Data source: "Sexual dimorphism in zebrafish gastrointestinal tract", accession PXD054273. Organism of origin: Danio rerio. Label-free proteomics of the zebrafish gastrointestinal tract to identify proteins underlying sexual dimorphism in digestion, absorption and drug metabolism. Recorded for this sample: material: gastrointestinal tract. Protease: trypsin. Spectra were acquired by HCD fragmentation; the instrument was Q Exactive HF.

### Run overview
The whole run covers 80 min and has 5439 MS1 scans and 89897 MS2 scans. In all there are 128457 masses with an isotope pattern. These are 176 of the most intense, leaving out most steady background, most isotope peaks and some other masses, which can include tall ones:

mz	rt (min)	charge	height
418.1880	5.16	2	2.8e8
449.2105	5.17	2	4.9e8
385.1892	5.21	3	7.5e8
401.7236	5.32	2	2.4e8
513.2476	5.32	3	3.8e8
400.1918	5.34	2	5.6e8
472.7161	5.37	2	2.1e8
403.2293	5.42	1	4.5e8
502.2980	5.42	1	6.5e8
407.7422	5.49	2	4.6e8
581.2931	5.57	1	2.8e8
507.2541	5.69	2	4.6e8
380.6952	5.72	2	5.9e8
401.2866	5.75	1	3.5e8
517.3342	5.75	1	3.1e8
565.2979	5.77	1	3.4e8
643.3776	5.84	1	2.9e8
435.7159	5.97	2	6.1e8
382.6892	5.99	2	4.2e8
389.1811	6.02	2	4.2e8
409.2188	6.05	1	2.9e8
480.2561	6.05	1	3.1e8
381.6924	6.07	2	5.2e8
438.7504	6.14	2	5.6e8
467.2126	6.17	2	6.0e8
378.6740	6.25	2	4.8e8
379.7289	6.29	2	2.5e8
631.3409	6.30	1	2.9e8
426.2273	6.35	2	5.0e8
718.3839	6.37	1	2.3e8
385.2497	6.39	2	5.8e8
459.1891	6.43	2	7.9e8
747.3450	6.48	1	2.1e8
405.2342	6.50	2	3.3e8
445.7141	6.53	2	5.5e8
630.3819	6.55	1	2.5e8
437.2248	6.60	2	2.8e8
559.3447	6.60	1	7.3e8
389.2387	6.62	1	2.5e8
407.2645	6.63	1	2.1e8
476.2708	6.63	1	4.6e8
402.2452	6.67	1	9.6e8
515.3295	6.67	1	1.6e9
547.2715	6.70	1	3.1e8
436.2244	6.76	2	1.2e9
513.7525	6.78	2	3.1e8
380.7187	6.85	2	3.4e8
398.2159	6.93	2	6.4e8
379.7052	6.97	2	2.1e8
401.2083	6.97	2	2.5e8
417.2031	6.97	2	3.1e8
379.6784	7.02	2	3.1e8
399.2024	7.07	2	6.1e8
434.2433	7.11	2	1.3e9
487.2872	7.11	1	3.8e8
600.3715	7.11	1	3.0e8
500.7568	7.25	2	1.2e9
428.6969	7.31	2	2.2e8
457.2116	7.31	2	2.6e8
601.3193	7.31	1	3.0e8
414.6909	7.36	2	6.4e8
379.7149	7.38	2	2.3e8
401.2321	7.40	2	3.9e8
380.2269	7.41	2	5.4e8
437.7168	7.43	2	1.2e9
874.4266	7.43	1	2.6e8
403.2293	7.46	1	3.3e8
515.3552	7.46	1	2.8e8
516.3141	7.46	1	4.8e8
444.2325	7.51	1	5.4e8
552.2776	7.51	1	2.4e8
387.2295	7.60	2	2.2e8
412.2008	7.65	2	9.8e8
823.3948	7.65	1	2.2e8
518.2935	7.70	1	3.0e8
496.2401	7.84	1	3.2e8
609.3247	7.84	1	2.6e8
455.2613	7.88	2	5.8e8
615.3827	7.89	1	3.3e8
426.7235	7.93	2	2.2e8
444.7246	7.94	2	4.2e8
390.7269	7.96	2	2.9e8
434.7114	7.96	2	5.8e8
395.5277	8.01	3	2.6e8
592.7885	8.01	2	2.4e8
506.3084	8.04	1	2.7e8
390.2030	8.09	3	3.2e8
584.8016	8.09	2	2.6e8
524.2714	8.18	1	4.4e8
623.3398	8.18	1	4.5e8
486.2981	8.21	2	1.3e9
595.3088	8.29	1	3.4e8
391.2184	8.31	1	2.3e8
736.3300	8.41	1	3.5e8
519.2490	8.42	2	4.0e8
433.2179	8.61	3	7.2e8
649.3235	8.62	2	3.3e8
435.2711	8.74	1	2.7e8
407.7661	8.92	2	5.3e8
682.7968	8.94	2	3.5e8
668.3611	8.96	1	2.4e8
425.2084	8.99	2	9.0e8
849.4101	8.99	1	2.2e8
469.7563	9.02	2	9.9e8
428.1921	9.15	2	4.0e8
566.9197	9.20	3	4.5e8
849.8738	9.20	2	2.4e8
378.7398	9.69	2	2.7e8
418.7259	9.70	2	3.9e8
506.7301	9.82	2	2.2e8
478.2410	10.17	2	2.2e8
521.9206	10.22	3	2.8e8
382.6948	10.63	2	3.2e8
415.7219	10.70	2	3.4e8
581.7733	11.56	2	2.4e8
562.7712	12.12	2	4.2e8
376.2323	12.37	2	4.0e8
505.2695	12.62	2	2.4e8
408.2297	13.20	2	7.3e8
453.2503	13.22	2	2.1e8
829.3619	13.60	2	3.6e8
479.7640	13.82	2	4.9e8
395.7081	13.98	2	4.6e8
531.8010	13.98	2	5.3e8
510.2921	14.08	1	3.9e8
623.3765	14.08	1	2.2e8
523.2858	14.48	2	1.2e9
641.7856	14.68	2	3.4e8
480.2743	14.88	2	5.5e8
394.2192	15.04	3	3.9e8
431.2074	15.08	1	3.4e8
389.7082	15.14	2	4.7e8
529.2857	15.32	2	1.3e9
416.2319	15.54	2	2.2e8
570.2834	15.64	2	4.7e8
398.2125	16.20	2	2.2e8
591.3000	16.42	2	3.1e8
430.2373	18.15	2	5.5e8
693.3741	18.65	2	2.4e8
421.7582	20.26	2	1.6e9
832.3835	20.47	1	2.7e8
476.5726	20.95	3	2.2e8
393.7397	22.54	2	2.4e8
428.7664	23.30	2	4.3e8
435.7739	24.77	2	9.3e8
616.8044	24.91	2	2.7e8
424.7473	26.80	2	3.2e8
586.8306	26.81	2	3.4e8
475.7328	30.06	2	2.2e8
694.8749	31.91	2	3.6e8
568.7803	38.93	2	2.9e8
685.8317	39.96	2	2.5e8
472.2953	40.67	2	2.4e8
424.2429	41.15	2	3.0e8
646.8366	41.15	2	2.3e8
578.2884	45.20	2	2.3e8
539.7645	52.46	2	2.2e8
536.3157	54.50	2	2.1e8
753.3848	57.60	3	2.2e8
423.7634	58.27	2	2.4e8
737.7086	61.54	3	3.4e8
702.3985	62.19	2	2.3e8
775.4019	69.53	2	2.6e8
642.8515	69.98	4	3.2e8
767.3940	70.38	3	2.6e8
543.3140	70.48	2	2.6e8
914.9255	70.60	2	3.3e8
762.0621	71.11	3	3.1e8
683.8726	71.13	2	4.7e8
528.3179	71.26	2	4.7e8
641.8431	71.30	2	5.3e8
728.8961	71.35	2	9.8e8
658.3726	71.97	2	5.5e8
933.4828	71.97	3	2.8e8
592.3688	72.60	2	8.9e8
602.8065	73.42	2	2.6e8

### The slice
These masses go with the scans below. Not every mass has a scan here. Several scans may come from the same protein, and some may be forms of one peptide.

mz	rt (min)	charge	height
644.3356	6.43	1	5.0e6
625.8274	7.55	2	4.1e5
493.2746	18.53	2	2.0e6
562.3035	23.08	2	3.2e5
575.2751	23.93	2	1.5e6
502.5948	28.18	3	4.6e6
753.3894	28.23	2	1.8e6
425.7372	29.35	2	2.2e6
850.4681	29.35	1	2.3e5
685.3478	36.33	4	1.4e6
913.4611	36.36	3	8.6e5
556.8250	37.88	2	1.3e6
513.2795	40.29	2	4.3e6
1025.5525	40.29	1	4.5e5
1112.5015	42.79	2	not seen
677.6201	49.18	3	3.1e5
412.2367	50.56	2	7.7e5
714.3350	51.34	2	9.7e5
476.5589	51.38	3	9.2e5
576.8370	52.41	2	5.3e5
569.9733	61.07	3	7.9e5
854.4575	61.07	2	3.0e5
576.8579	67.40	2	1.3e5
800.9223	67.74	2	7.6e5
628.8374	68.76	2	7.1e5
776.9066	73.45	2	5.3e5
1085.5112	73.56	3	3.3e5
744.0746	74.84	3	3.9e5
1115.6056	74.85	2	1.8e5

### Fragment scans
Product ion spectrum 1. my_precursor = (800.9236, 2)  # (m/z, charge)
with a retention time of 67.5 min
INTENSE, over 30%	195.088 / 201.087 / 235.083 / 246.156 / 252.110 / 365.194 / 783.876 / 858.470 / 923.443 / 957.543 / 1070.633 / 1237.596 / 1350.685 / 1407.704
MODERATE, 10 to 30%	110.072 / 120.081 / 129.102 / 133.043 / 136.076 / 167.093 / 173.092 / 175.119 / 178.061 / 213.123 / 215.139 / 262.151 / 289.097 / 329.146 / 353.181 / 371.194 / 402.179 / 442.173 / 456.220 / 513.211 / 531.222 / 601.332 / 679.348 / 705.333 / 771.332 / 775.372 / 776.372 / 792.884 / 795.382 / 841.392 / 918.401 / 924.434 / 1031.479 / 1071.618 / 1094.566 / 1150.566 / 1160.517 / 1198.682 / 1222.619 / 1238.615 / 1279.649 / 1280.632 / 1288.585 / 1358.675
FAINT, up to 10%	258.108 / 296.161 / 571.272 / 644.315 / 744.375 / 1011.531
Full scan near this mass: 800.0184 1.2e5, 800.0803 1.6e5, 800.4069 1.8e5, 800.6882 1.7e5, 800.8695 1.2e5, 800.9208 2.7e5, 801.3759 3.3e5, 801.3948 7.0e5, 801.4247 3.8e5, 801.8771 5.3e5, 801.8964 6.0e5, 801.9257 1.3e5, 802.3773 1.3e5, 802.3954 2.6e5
Matched peaks: 133.043 [immonium C(cam)], 175.119 [y1], 215.139 [a2], 289.097 [int. C[Carbamidomethyl]GA], 402.179 [int. LC[Carbamidomethyl]GA], 442.173 [b4-H2O], 513.211 [b5-H2O], 531.222 [b5], 601.332 [y5], 644.315 [b6], 858.470 [y8], 957.543 [y9], 1070.633 [y10], 1198.682 [y12]
Best hit: ELC[Carbamidomethyl]GAIVGSLPESIR
Confidence in the match: highly likely
Source protein: Complement C3a.1 precursor (c3a.1, A0A8M1P7C1)
Looks chimeric with: GHGAGGASIVTFWDAR (2+), giving 195.088 [b2], 246.156 [y2], 252.110 [b3], 795.382 [y6], 1094.566 [y9], 1222.619 [y11], 1279.649 [y12], 1350.685 [y13], 1407.704 [y14]

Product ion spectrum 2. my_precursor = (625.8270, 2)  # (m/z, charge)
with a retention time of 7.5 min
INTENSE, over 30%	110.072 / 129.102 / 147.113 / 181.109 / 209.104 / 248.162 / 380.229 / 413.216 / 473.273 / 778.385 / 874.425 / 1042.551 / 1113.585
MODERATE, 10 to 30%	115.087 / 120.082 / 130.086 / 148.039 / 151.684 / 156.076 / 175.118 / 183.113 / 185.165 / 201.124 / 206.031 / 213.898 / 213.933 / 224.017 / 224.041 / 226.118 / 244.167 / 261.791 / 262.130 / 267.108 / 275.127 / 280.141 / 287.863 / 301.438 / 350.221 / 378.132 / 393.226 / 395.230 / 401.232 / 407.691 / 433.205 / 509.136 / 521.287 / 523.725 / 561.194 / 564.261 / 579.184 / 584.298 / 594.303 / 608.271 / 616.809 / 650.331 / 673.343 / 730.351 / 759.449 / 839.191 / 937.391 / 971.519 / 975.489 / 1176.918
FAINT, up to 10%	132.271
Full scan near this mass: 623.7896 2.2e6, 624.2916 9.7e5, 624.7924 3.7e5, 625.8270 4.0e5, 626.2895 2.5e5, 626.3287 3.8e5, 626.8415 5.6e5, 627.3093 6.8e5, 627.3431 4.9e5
Matched peaks: 110.072 [immonium H], 129.102 [y1-H2O], 130.086 [y1-NH3], 147.113 [y1], 181.109 [a2], 209.104 [b2], 226.118 [int. QP], 248.162 [y2], 262.130 [b3-H2O], 280.141 [b3], 393.226 [b4], 473.273 [y4], 521.287 [b5], 650.331 [b6], 778.385 [b7], 971.519 [y8], 1042.551 [y9], 1113.585 [y10]
Best hit: HAALQEQPQTK
Confidence in the match: almost certain
Source protein: Uncharacterized protein isoform X1 (hla-dpa1, A0AB32TP70)

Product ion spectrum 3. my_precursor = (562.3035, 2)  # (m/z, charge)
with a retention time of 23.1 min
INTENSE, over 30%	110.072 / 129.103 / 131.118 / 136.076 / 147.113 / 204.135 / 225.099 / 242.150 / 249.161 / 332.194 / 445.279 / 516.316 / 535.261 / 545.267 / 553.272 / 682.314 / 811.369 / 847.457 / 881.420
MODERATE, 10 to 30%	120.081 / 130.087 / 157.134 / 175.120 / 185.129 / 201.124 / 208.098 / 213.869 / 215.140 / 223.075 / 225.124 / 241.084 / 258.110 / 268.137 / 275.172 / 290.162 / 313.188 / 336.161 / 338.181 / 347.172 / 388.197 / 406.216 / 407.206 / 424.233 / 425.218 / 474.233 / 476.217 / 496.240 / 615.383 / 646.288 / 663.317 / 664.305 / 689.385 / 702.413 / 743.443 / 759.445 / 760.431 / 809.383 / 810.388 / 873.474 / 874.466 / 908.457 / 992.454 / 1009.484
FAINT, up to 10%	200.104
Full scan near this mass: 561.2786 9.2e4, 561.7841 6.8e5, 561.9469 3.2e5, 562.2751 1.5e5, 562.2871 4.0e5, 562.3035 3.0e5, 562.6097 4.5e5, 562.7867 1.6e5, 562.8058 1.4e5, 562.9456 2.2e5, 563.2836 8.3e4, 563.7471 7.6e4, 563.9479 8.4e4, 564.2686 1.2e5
Matched peaks: 129.103 [y1-H2O], 130.087 [y1-NH3], 136.076 [immonium Y], 147.113 [y1], 249.161 [a2], 424.233 [y8++], 689.385 [y6], 760.431 [y7], 847.457 [y8]
Best hit: YLSATLAQEK
Confidence in the match: more likely than not
Source protein: Aminopeptidase (enpep, B8JIB4), if the peptide is right
Looks chimeric with: HSLSQEENGSVAIGAGK (3+), giving 204.135 [y2], 225.099 [b2], 275.172 [y3], 332.194 [y4], 338.181 [b3], 425.218 [b4], 445.279 [y5], 516.316 [y6], 553.272 [b5], 615.383 [y7], 759.445 [y9]

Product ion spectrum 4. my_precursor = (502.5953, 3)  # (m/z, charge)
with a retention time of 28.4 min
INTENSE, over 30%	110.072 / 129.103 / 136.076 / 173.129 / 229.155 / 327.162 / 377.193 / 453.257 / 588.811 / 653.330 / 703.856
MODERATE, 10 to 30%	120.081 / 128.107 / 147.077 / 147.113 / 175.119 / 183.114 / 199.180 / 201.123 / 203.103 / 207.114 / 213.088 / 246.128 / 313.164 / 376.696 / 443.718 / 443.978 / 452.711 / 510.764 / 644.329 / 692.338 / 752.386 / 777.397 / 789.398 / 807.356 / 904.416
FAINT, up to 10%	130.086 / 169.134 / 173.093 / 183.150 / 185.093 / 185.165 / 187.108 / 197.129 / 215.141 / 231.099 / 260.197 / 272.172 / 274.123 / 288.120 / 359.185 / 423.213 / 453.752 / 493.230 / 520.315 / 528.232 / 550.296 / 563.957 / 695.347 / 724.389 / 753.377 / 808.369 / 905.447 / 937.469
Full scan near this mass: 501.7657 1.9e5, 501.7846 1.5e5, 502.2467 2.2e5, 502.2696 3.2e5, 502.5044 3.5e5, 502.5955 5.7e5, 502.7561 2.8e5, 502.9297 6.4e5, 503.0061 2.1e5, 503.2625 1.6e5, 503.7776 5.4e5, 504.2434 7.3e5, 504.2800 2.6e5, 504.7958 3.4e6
Matched peaks: 136.076 [immonium Y], 173.129 [a2], 175.119 [y1], 183.114 [b2-H2O], 201.123 [b2], 272.172 [y2], 288.120 [int. TEG], 453.257 [y7++], 510.764 [y8++], 588.811 [y10++], 644.329 [y11-H2O++], 653.330 [y11++], 695.347 [y12-NH3++], 703.856 [y12++], 789.398 [y6-NH3]
Best hit: VTEGVDVSQYRPR
Confidence in the match: almost certain
Source protein: Uncharacterized protein isoform X1 (hla-dpa1, A0AB32TP70)

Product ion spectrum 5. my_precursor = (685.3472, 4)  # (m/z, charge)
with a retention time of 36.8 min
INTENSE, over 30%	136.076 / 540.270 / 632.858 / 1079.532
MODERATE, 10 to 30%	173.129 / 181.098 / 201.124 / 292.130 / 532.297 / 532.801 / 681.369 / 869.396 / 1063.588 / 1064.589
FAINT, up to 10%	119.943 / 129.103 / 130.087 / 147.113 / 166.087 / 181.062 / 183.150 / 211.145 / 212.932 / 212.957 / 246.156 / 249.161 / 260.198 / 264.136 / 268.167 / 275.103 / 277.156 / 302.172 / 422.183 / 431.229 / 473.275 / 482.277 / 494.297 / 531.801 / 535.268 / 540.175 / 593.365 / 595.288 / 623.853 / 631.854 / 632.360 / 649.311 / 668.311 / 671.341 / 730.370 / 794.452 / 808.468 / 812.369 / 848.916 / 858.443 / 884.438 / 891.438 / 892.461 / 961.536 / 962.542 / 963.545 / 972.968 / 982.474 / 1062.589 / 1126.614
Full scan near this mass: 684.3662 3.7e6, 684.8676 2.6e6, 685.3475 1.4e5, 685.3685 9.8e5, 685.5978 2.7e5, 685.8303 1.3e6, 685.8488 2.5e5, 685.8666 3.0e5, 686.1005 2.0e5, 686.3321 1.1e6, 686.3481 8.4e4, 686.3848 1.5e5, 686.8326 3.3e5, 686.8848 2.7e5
Matched peaks: 129.103 [y1-H2O], 130.087 [y1-NH3], 136.076 [immonium Y], 147.113 [y1], 246.156 [b5-H2O++], 473.275 [y4], 681.369 [b7], 730.370 [y6], 794.452 [b8], 848.916 [b16++], 858.443 [y7], 884.438 [b17++], 891.438 [y16++], 972.968 [y17++]
Best hit: IRPAAGDIYGC[Carbamidomethyl]TVNHAALQEQPQTK
Confidence in the match: highly likely
Source protein: Uncharacterized protein isoform X1 (hla-dpa1, A0AB32TP70)

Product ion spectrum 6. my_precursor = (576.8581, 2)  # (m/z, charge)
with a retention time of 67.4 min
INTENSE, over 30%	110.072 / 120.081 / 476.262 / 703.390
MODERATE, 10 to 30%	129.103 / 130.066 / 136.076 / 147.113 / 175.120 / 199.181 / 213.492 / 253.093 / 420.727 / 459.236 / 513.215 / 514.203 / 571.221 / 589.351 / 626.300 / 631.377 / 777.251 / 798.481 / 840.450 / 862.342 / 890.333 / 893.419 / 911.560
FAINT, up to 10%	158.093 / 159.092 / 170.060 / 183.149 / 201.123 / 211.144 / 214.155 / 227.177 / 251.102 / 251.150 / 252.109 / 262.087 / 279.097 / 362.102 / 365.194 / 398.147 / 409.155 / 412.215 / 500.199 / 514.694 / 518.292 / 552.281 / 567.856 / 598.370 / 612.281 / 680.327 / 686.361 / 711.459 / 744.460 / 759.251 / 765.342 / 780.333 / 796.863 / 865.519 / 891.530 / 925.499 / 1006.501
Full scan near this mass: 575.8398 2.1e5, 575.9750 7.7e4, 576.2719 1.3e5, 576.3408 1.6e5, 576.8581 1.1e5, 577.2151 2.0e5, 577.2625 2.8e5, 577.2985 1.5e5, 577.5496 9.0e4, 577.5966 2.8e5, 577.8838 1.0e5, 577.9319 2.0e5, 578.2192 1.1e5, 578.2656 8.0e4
Matched peaks: 158.093 [y1-NH3], 175.120 [y1], 214.155 [a2], 567.856 [p-H2O++], 598.370 [y5], 711.459 [y6], 798.481 [y7], 911.560 [y8]
Best hit: QILSLNLVPR
Confidence in the match: highly likely
Source protein: Transmembrane protein 170A (tmem170a, A3KPL7)
Looks chimeric with: HDYMDDLHNLPGFR (3+), giving 253.093 [b2], 476.262 [y4], 589.351 [y5], 703.390 [y6], 777.251 [b6], 840.450 [y7]

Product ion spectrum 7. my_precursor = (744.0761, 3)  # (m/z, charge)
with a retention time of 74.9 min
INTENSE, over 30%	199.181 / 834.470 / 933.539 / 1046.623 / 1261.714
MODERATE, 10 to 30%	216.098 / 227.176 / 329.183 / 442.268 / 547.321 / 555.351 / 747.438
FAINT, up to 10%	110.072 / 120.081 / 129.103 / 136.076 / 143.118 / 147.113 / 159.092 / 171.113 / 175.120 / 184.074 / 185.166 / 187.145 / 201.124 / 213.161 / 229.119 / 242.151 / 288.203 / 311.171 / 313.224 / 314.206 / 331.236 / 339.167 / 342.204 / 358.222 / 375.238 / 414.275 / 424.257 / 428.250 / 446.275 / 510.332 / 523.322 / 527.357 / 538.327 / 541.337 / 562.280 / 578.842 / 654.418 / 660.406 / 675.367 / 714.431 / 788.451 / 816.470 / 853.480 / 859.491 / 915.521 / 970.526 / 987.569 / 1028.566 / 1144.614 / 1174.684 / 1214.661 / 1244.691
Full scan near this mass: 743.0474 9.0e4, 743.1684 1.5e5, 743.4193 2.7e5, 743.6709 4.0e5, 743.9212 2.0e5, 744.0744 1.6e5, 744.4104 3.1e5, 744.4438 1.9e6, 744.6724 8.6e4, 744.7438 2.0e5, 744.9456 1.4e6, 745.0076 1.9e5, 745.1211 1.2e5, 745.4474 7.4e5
Matched peaks: 129.103 [y1-H2O], 136.076 [immonium Y], 147.113 [y1], 201.124 [a2], 229.119 [b2], 314.206 [a3], 329.183 [y6-H2O++], 342.204 [b3], 562.280 [y5], 675.367 [y6], 788.451 [y7], 853.480 [b8], 859.491 [y8], 970.526 [y9-NH3], 1144.614 [b11], 1214.661 [y12]
Best hit: LDILVNNAYAGVQAILDNVSK
Confidence in the match: highly likely
Source protein: Dehydrogenase/reductase (SDR family) member 1 (dhrs1, Q6GQN9)
Looks chimeric with: LISQIVSSITASLR (2+), giving 175.120 [y1], 227.176 [b2], 288.203 [y2], 375.238 [y3], 442.268 [b4], 446.275 [y4], 547.321 [y5], 555.351 [b5], 654.418 [b6], 660.406 [y6], 747.438 [y7], 834.470 [y8], 933.539 [y9], 1046.623 [y10], 1174.684 [y11], 1261.714 [y12]

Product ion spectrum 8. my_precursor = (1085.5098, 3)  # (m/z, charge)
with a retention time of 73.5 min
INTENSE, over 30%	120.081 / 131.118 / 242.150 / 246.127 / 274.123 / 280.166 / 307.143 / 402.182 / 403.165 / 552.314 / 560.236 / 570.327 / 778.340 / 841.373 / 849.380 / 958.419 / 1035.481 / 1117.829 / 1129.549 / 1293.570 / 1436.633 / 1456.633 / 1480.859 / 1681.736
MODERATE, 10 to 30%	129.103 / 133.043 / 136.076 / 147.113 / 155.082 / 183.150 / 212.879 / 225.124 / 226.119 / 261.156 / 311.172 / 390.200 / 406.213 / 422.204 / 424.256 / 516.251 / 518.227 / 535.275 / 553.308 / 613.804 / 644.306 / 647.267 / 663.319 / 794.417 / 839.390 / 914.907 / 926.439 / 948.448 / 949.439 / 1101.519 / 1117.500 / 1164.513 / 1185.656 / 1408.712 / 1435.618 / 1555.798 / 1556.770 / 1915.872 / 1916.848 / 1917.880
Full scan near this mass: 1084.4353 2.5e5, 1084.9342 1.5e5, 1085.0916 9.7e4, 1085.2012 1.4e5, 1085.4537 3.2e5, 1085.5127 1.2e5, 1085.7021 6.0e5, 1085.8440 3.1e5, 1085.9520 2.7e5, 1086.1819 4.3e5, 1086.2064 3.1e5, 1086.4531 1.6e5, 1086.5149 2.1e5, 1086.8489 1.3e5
Matched peaks: 120.081 [immonium F], 129.103 [y1-H2O], 133.043 [immonium C(cam)], 136.076 [immonium Y], 147.113 [y1], 155.082 [int. PG], 226.119 [int. PGA], 307.143 [y2], 406.213 [y3], 518.227 [y4-NH3], 552.314 [b6-H2O], 553.308 [b6-NH3], 560.236 [int. PEFAD], 570.327 [b6], 647.267 [int. PGAYEE], 663.319 [y5], 778.340 [y6], 841.373 [y15++], 849.380 [y7], 914.907 [y16++], 948.448 [y8], 958.419 [y17++], 1035.481 [y9], 1129.549 [b11], 1164.513 [y10], 1293.570 [y11], 1408.712 [b14-H2O], 1456.633 [y12], 1555.798 [b15-H2O], 1556.770 [b15-NH3], 1681.736 [y15], 1915.872 [y17]
Best hit: QGVATLPEFADPLSFPGAYEESVADQEVC[Carbamidomethyl]K
Confidence in the match: almost certain
Source protein: Uncharacterized protein isoform X1 (hla-dpa1, A0AB32TP70)

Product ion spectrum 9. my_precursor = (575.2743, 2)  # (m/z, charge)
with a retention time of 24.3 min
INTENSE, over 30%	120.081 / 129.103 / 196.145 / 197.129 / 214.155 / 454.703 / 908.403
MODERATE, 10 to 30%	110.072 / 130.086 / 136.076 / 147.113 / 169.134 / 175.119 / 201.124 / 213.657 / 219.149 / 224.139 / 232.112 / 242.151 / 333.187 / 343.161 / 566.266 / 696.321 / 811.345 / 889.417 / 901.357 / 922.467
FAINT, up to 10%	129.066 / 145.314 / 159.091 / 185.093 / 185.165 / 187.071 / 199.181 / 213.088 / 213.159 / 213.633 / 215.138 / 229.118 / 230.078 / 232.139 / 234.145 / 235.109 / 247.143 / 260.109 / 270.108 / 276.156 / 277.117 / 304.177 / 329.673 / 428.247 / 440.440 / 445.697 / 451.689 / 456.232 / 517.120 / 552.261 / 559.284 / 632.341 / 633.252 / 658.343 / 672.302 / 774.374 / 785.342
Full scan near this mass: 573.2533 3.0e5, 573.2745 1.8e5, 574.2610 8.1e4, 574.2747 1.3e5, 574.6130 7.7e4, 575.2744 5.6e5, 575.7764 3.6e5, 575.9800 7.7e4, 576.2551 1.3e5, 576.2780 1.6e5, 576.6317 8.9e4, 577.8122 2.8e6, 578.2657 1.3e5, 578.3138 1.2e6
Matched peaks: 120.081 [immonium F], 129.103 [y1-H2O], 130.086 [y1-NH3], 147.113 [y1], 185.093 [int. PD-CO], 213.088 [int. PD], 214.155 [a2], 224.139 [b2-H2O], 235.109 [int. SF], 242.151 [b2], 270.108 [int. PDG], 276.156 [y2], 277.117 [int. FE], 445.697 [y8-H2O++], 454.703 [y8++], 552.261 [y4], 566.266 [p-H2O++], 633.252 [int. PDGSFE], 696.321 [y6], 811.345 [y7], 908.403 [y8]
Best hit: QLPDGSFEEK
Confidence in the match: almost certain
Source protein: Complement C3a.1 precursor (c3a.1, A0A8M1P7C1)

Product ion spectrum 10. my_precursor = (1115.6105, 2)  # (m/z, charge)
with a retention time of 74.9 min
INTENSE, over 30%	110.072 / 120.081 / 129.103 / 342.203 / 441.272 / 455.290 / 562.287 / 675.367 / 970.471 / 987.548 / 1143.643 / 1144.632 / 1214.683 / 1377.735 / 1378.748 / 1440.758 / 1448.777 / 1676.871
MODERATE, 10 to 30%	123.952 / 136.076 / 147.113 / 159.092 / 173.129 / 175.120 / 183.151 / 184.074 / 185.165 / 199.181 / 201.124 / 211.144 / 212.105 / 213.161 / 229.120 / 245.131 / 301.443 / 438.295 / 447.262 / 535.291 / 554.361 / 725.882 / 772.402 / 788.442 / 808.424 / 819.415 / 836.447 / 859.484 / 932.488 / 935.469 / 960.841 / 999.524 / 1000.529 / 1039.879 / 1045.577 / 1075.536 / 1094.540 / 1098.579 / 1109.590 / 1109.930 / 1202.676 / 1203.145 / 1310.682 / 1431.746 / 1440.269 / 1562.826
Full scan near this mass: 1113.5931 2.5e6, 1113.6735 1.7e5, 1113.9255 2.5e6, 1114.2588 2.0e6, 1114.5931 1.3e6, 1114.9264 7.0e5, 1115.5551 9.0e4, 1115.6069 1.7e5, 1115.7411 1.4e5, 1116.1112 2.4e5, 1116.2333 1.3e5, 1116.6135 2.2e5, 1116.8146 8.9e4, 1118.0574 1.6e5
The same neutral mass as scan 7, in a different charge state and at about the same time. Shared peaks include scan 7's b2, b3, y1, y5, y6, y8 and y12.
Matched peaks: 129.103 [y1-H2O], 136.076 [immonium Y], 147.113 [y1], 185.165 [int. LV-CO], 201.124 [a2], 213.161 [int. LV], 229.120 [b2], 342.203 [b3], 441.272 [int. DILV], 447.262 [y4], 455.290 [b4], 554.361 [b5], 562.287 [y5], 675.367 [y6], 836.447 [b8-NH3], 859.484 [y8], 987.548 [y9], 999.524 [b9-NH3], 1000.529 [b9-NH3 13C], 1143.643 [y11], 1214.683 [y12], 1377.735 [y13], 1378.748 [y13 13C], 1431.746 [y14-NH3], 1448.777 [y14], 1562.826 [y15], 1676.871 [y16]
Best hit: LDILVNNAYAGVQAILDNVSK
Confidence in the match: almost certain
Source protein: Dehydrogenase/reductase (SDR family) member 1 (dhrs1, Q6GQN9)

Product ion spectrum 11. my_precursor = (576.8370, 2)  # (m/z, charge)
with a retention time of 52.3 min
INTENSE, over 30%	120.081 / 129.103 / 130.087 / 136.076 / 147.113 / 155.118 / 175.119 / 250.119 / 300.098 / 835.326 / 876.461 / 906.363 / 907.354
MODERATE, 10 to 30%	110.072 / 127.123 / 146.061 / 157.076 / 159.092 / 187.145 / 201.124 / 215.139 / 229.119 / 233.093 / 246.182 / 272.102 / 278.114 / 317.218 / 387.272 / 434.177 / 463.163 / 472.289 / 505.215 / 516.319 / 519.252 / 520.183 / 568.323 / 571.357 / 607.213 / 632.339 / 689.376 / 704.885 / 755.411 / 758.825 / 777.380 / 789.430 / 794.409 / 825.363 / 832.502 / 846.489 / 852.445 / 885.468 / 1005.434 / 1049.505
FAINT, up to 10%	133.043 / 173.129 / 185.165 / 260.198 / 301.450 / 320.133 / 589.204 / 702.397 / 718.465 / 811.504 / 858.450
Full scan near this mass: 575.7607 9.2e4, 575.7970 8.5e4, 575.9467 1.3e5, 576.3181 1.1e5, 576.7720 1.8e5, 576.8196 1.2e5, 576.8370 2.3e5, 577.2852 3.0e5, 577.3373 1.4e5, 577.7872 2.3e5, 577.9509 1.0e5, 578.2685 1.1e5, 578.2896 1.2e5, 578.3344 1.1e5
Matched peaks: -
Best hit: unknown

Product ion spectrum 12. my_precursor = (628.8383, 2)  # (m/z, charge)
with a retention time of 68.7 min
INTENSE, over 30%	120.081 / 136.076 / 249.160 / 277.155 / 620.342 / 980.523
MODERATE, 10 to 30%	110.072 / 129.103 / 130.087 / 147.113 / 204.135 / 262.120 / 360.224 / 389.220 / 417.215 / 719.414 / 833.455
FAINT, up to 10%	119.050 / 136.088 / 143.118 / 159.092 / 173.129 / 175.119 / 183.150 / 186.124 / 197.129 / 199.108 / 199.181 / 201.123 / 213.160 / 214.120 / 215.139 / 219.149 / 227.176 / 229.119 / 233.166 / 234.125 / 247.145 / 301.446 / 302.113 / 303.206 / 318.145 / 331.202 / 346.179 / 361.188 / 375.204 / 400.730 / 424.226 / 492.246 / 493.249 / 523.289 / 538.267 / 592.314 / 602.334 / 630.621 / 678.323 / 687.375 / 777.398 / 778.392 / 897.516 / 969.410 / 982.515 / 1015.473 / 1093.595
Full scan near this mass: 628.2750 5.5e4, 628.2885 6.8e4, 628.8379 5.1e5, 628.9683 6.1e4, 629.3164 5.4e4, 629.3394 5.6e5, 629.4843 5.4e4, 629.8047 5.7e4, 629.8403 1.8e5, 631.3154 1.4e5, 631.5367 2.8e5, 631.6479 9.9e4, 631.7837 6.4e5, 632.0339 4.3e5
Matched peaks: 120.081 [immonium F], 129.103 [y1-H2O], 130.087 [y1-NH3], 136.076 [immonium Y], 147.113 [y1], 186.124 [y2-H2O], 197.129 [int. VP], 204.135 [y2], 214.120 [int. NV], 234.125 [int. FN-CO], 249.160 [a2], 262.120 [int. FN], 277.155 [b2], 303.206 [y3], 318.145 [int. PYG], 360.224 [y4], 361.188 [int. FNV], 375.204 [int. LFN], 417.215 [int. VPYG], 424.226 [b3], 523.289 [y5], 538.267 [b4], 620.342 [y6], 719.414 [y7], 833.455 [y8], 980.523 [y9]
Best hit: YLFNVPYGVGK
Confidence in the match: almost certain
Source protein: Dehydrogenase/reductase (SDR family) member 1 (dhrs1, Q6GQN9)

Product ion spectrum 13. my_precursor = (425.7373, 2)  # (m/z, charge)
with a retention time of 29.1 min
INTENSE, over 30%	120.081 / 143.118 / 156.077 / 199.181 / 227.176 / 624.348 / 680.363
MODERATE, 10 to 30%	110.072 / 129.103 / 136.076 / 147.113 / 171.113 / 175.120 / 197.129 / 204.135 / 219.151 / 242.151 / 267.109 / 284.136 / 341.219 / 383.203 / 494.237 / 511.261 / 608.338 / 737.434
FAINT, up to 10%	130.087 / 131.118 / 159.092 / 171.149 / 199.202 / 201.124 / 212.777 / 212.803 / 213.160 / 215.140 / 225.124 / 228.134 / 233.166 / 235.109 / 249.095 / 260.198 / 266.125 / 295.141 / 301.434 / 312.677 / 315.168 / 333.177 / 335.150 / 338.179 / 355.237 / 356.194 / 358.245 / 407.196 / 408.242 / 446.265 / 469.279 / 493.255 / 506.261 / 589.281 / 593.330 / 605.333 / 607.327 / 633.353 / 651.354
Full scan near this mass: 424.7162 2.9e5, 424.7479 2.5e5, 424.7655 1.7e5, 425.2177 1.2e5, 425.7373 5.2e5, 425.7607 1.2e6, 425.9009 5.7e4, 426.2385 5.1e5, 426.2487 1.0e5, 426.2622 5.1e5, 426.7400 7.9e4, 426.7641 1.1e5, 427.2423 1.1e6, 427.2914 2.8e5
Matched peaks: 120.081 [immonium F], 129.103 [y1-H2O], 130.087 [y1-NH3], 143.118 [a2], 147.113 [y1], 171.113 [b2], 204.135 [y2], 315.168 [y3-H2O], 333.177 [y3], 446.265 [y4], 593.330 [y5], 680.363 [y6]
Best hit: AVSFLEGK
Confidence in the match: almost certain
Source protein: Complement C3a.1 precursor (c3a.1, A0A8M1P7C1)

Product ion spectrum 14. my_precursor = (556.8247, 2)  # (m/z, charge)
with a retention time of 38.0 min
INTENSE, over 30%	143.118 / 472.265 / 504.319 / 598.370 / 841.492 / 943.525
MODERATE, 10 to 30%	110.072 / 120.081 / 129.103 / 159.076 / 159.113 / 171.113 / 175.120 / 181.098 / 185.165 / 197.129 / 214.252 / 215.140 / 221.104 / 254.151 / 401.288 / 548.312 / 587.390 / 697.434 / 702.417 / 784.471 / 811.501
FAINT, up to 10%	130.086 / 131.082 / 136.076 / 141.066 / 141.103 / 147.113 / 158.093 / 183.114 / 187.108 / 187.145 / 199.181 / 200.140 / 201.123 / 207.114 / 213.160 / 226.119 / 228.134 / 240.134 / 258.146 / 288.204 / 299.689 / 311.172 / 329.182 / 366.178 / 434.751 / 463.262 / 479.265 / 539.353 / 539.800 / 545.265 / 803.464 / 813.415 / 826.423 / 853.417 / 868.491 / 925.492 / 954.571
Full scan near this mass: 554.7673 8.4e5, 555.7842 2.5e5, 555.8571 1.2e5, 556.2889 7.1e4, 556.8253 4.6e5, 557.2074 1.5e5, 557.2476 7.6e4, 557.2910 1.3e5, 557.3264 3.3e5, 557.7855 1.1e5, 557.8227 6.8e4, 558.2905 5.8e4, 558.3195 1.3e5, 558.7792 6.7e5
Matched peaks: 131.082 [a2], 141.066 [b2-H2O], 158.093 [y1-NH3], 159.076 [b2], 175.120 [y1], 240.134 [int. IGS-H2O], 254.151 [b3-H2O], 258.146 [int. IGS], 288.204 [y2], 299.689 [y5++], 311.172 [b4-H2O], 329.182 [b4], 548.312 [p-NH3++], 598.370 [y5], 697.434 [y6], 784.471 [y7], 841.492 [y8], 954.571 [y9]
Best hit: GTIGSVPVNLR
Confidence in the match: almost certain
Source protein: Aminopeptidase (enpep, B8JIB4)

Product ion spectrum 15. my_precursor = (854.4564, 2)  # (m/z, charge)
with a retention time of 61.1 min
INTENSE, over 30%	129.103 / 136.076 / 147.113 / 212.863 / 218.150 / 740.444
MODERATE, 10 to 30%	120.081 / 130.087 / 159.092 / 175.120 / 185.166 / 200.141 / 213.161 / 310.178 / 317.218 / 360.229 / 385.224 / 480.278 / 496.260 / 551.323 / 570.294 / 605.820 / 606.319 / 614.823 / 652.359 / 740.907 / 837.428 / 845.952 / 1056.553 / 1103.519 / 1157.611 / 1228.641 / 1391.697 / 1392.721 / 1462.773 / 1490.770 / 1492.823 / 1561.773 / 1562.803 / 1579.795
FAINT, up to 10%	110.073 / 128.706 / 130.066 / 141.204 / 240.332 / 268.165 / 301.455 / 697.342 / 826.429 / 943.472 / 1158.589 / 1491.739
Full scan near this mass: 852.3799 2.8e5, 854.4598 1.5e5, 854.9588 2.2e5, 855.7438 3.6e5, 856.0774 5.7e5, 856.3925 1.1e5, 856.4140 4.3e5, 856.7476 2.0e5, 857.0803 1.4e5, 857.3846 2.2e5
Matched peaks: 129.103 [y1-H2O], 130.087 [y1-NH3], 136.076 [immonium Y], 147.113 [y1], 159.092 [immonium W], 200.141 [y2-H2O], 218.150 [y2], 317.218 [y3], 385.224 [b3], 480.278 [y4], 551.323 [y5], 570.294 [b10-H2O++], 605.820 [b11-H2O++], 606.319 [b11-H2O++ 13C], 614.823 [b11++], 652.359 [y6], 845.952 [p-NH3++], 943.472 [b8], 1056.553 [b9], 1157.611 [b10], 1228.641 [b11], 1391.697 [b12], 1462.773 [y13-NH3], 1490.770 [b13], 1561.773 [b14]
Best hit: IDRPSSTWLTAYVAK
Confidence in the match: almost certain
Source protein: Complement C3a.1 precursor (c3a.1, A0A8M1P7C1)

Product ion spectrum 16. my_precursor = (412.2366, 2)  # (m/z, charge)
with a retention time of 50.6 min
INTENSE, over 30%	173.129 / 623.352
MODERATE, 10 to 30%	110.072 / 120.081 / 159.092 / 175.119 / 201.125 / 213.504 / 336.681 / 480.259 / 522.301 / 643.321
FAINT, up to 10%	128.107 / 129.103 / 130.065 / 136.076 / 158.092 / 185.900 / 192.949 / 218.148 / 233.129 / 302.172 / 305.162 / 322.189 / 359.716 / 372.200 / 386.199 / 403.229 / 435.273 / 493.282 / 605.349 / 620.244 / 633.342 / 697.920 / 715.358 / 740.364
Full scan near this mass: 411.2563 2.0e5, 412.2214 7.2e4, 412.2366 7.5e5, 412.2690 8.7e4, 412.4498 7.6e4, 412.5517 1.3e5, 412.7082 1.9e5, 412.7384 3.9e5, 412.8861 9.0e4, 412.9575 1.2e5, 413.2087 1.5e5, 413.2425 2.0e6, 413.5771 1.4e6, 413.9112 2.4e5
Matched peaks: 120.081 [immonium F], 158.092 [y1-NH3], 173.129 [a2], 175.119 [y1], 201.125 [b2], 302.172 [b3], 305.162 [y2-NH3], 322.189 [y2], 359.716 [y6-H2O++], 403.229 [p-H2O++], 435.273 [y3], 522.301 [y4], 605.349 [y5-H2O], 623.352 [y5]
Best hit: SLTSLFR
Confidence in the match: highly likely
Source protein: Caspase-3a isoform X1 (casp3a, A0AC58JMR0)

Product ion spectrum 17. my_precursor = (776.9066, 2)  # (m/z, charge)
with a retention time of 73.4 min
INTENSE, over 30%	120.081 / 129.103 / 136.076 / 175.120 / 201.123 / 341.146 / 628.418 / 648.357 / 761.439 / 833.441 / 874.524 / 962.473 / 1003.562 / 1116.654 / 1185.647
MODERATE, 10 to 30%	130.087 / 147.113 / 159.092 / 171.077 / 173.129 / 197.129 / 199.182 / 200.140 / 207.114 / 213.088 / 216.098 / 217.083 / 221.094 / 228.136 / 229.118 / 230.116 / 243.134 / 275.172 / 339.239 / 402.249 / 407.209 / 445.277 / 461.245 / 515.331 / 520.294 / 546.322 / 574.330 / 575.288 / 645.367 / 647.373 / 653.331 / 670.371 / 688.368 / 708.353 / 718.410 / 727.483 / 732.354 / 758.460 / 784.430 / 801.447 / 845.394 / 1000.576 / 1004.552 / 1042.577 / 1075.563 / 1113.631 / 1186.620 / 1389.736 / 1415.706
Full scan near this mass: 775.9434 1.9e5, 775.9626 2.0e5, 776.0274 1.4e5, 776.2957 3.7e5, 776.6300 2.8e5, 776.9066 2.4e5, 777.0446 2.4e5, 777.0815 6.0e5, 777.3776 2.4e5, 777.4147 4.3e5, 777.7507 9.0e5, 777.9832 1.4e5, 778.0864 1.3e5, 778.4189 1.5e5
Matched peaks: 136.076 [immonium Y], 175.120 [y1], 221.094 [b2], 407.209 [y3], 520.294 [y4], 648.357 [y5], 761.439 [y6], 874.524 [y7], 1003.562 [y8], 1116.654 [y9]
Best hit: YGSELELLQIMTR
Confidence in the match: almost certain
Source protein: Caspase-3a isoform X1 (casp3a, A0AC58JMR0)
Looks chimeric with: NLSM[Oxidation]LIILPDQIEDATTGLQK (3+), giving 147.113 [y1], 228.136 [b2], 275.172 [y2], 445.277 [y4], 575.288 [b5], 647.373 [y6], 718.410 [y7], 833.441 [y8], 1075.563 [y10], 1415.706 [y13]

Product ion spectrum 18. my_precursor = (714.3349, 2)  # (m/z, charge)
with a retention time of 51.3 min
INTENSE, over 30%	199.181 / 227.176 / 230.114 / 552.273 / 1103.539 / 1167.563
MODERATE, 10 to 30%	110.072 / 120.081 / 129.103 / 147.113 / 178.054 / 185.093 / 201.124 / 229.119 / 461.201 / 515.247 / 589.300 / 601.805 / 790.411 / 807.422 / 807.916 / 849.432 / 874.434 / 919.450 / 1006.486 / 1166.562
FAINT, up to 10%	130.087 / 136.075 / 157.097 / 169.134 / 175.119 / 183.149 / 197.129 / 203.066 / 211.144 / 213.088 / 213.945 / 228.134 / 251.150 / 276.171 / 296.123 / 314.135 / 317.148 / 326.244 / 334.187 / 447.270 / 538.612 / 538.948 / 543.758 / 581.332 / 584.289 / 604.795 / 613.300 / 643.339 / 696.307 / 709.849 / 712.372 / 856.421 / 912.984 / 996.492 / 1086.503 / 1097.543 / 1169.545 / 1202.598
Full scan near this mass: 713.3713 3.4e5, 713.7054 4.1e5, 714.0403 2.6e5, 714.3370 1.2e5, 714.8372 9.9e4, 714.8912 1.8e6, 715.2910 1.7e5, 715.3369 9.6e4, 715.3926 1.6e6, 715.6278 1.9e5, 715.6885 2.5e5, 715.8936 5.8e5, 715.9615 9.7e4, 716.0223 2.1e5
Matched peaks: 110.072 [immonium H], 120.081 [immonium F], 129.103 [y1-H2O], 130.087 [y1-NH3], 147.113 [y1], 203.066 [b2], 581.332 [y5], 604.795 [y10-NH3++], 613.300 [y10++], 712.372 [y6], 849.432 [y7], 996.492 [y8], 1097.543 [y9]
Best hit: SDQTFHMFSSLK
Confidence in the match: highly likely
Source protein: Uncharacterized protein isoform X1 (hla-dpa1, A0AB32TP70)

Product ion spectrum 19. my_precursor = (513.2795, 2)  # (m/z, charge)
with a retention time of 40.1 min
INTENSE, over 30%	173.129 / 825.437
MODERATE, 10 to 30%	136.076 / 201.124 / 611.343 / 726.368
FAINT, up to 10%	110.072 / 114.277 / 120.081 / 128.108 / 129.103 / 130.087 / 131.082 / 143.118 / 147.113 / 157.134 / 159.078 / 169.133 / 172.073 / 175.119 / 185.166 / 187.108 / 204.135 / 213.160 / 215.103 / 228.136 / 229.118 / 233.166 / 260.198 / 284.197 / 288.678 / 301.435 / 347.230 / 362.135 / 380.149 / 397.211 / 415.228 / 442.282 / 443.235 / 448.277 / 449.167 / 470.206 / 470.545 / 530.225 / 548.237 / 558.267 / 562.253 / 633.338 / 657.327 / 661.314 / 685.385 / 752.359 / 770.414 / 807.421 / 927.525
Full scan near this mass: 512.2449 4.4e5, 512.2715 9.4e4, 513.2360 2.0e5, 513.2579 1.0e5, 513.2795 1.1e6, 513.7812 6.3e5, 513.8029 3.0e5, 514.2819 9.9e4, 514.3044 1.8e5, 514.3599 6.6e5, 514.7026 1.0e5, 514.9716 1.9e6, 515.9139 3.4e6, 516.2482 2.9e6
Matched peaks: 129.103 [y1-H2O], 130.087 [y1-NH3], 136.076 [immonium Y], 147.113 [y1], 173.129 [a2], 185.166 [int. IV-CO], 187.108 [int. VD-CO], 201.124 [b2], 213.160 [int. IV], 215.103 [int. VD], 260.198 [y2], 347.230 [y3], 362.135 [int. DYT-H2O], 380.149 [int. DYT], 397.211 [b4-H2O], 448.277 [y4], 611.343 [y5], 661.314 [b6-H2O], 726.368 [y6], 807.421 [y7-H2O], 825.437 [y7]
Best hit: SIVDYTSLK
Confidence in the match: almost certain
Source protein: Dehydrogenase/reductase (SDR family) member 1 (dhrs1, Q6GQN9)

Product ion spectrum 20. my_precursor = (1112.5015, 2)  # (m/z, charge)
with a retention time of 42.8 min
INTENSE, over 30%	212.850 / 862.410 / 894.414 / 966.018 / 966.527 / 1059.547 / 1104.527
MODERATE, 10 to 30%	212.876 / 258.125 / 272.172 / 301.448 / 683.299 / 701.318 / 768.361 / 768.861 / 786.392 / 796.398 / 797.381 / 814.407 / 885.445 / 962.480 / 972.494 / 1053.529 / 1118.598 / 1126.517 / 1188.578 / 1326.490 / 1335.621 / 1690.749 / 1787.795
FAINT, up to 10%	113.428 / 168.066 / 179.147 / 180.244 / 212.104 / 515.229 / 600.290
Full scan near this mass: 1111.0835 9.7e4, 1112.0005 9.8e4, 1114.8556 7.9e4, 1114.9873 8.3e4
Matched peaks: 272.172 [y2], 515.229 [b5-H2O], 862.410 [y15-CH4SO++], 894.414 [y15++], 962.480 [y8], 1059.547 [y9], 1188.578 [y10], 1335.621 [y11], 1690.749 [y14], 1787.795 [y15]
Best hit: AYNSPPEEM[Oxidation]EPPETSIYPR with an M+1 precursor
Confidence in the match: highly likely
Source protein: Uncharacterized protein isoform X1 (hla-dpa1, A0AB32TP70)

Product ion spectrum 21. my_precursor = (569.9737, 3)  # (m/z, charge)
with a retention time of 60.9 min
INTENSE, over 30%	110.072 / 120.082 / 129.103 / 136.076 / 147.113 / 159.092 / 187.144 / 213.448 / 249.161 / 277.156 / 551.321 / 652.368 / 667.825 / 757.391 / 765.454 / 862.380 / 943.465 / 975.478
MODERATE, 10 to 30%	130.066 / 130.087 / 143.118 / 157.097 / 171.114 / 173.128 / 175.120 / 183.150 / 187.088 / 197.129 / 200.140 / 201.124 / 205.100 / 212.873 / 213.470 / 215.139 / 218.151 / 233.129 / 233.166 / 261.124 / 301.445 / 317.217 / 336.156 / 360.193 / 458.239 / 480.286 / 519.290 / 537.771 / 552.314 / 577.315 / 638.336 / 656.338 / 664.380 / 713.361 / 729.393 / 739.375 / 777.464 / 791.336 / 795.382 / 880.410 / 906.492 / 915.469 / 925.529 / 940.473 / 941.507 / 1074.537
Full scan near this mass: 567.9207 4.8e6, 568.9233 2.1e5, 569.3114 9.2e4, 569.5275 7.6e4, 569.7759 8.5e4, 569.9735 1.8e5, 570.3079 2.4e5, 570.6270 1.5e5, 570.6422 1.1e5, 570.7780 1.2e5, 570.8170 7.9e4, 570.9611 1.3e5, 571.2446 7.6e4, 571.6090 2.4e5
Same neutral mass as scan 15, in a different charge state and at about the same time. The peaks in common include scan 15's b8, y1, y2, y3, y4, y5 and y6.
Matched peaks: 129.103 [y1-H2O], 130.087 [y1-NH3], 136.076 [immonium Y], 147.113 [y1], 159.092 [immonium W], 200.140 [y2-H2O], 201.124 [a2], 218.151 [y2], 233.129 [b4-NH3++], 317.217 [y3], 336.156 [int. TAY], 480.286 [y4], 551.321 [y5], 652.368 [y6], 656.338 [b6], 729.393 [a7], 739.375 [b7-H2O], 757.391 [b7], 765.454 [y7], 915.469 [a8], 943.465 [b8]
Best hit: IDRPSSTWLTAYVAK
Confidence in the match: almost certain
Source protein: Complement C3a.1 precursor (c3a.1, A0A8M1P7C1)

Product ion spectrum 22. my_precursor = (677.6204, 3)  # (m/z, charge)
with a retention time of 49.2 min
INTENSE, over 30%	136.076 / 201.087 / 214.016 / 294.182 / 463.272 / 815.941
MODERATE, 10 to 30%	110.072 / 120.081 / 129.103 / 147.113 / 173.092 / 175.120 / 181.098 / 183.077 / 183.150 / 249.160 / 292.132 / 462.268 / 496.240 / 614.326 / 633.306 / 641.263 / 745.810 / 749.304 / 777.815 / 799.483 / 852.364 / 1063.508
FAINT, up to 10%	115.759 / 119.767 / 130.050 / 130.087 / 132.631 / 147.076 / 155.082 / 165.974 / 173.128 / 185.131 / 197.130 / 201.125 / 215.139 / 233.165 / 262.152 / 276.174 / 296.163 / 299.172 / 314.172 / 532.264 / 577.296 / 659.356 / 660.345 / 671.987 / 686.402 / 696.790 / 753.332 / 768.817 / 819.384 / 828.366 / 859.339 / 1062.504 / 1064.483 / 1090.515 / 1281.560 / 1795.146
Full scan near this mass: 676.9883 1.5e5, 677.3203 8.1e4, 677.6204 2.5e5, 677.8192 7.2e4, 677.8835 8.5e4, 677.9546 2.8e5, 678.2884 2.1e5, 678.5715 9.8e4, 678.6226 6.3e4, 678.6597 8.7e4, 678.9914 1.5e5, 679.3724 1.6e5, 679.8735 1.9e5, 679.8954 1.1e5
Matched peaks: 110.072 [immonium H], 120.081 [immonium F], 129.103 [y1-H2O], 130.087 [y1-NH3], 136.076 [immonium Y], 147.113 [y1], 173.092 [a2], 183.077 [b2-H2O], 201.087 [b2], 276.174 [y2-H2O], 294.182 [y2], 296.163 [b3-H2O], 314.172 [b3], 496.240 [y4], 633.306 [y5], 641.263 [y10++], 696.790 [y11-H2O++], 745.810 [y13-CH4SO++], 749.304 [y12++], 768.817 [y13-H2O++], 777.815 [y13++], 819.384 [y6], 859.339 [y14++]
Best hit: EALYGSEGEEM[Oxidation]WHSDFK
Confidence in the match: almost certain
Source protein: Uncharacterized protein isoform X1 (hla-dpa1, A0AB32TP70)

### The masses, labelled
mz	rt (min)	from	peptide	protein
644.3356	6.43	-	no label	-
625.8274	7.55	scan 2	HAALQEQPQTK	hla-dpa1
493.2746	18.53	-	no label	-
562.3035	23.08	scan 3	YLSATLAQEK (uncertain)	enpep, if the peptide is right
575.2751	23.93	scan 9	QLPDGSFEEK	c3a.1
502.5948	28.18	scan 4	VTEGVDVSQYRPR	hla-dpa1
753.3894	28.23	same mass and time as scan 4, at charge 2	VTEGVDVSQYRPR	hla-dpa1
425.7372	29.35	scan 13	AVSFLEGK	c3a.1
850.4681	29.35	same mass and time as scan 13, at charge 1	AVSFLEGK	c3a.1
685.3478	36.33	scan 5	IRPAAGDIYGC[Carbamidomethyl]TVNHAALQEQPQTK	hla-dpa1
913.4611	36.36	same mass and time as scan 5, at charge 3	IRPAAGDIYGC[Carbamidomethyl]TVNHAALQEQPQTK	hla-dpa1
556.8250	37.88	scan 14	GTIGSVPVNLR	enpep
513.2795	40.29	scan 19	SIVDYTSLK	dhrs1
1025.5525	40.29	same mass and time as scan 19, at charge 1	SIVDYTSLK	dhrs1
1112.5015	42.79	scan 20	AYNSPPEEM[Oxidation]EPPETSIYPR with an M+1 precursor	hla-dpa1
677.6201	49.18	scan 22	EALYGSEGEEM[Oxidation]WHSDFK	hla-dpa1
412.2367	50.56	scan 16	SLTSLFR	casp3a
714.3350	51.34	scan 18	SDQTFHMFSSLK	hla-dpa1
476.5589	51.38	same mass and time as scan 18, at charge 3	SDQTFHMFSSLK	hla-dpa1
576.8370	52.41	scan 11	no label	-
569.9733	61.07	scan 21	IDRPSSTWLTAYVAK	c3a.1
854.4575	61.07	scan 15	IDRPSSTWLTAYVAK	c3a.1
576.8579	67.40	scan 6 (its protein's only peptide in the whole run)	QILSLNLVPR	tmem170a (rests on one peptide)
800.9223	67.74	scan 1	ELC[Carbamidomethyl]GAIVGSLPESIR	c3a.1
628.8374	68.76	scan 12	YLFNVPYGVGK	dhrs1
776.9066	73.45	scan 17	YGSELELLQIMTR	casp3a
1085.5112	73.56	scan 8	QGVATLPEFADPLSFPGAYEESVADQEVC[Carbamidomethyl]K	hla-dpa1
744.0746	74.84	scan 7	LDILVNNAYAGVQAILDNVSK	dhrs1
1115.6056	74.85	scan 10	LDILVNNAYAGVQAILDNVSK	dhrs1

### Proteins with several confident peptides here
- Scans 1, 9, 13, 15 and 21: 4 peptides of Complement C3a.1 precursor (c3a.1, A0A8M1P7C1). These scans cover residues 1053-1067, 1095-1104, 1138-1152 and 1154-1161 of its 1643 residues.
- Scans 2, 4, 5, 8, 18, 20 and 22: 7 peptides of Uncharacterized protein isoform X1 (hla-dpa1, A0AB32TP70). These scans cover residues 37-53, 56-85, 94-112 and 146-195 of its 256 residues.
- Scans 7, 10, 12 and 19: 3 peptides of Dehydrogenase/reductase (SDR family) member 1 (dhrs1, Q6GQN9). These scans cover residues 84-104, 155-165 and 268-276 of its 310 residues.
- Scans 16 and 17: 2 peptides of Caspase-3a isoform X1 (casp3a, A0AC58JMR0). These scans cover residues 141-147 and 231-243 of its 282 residues.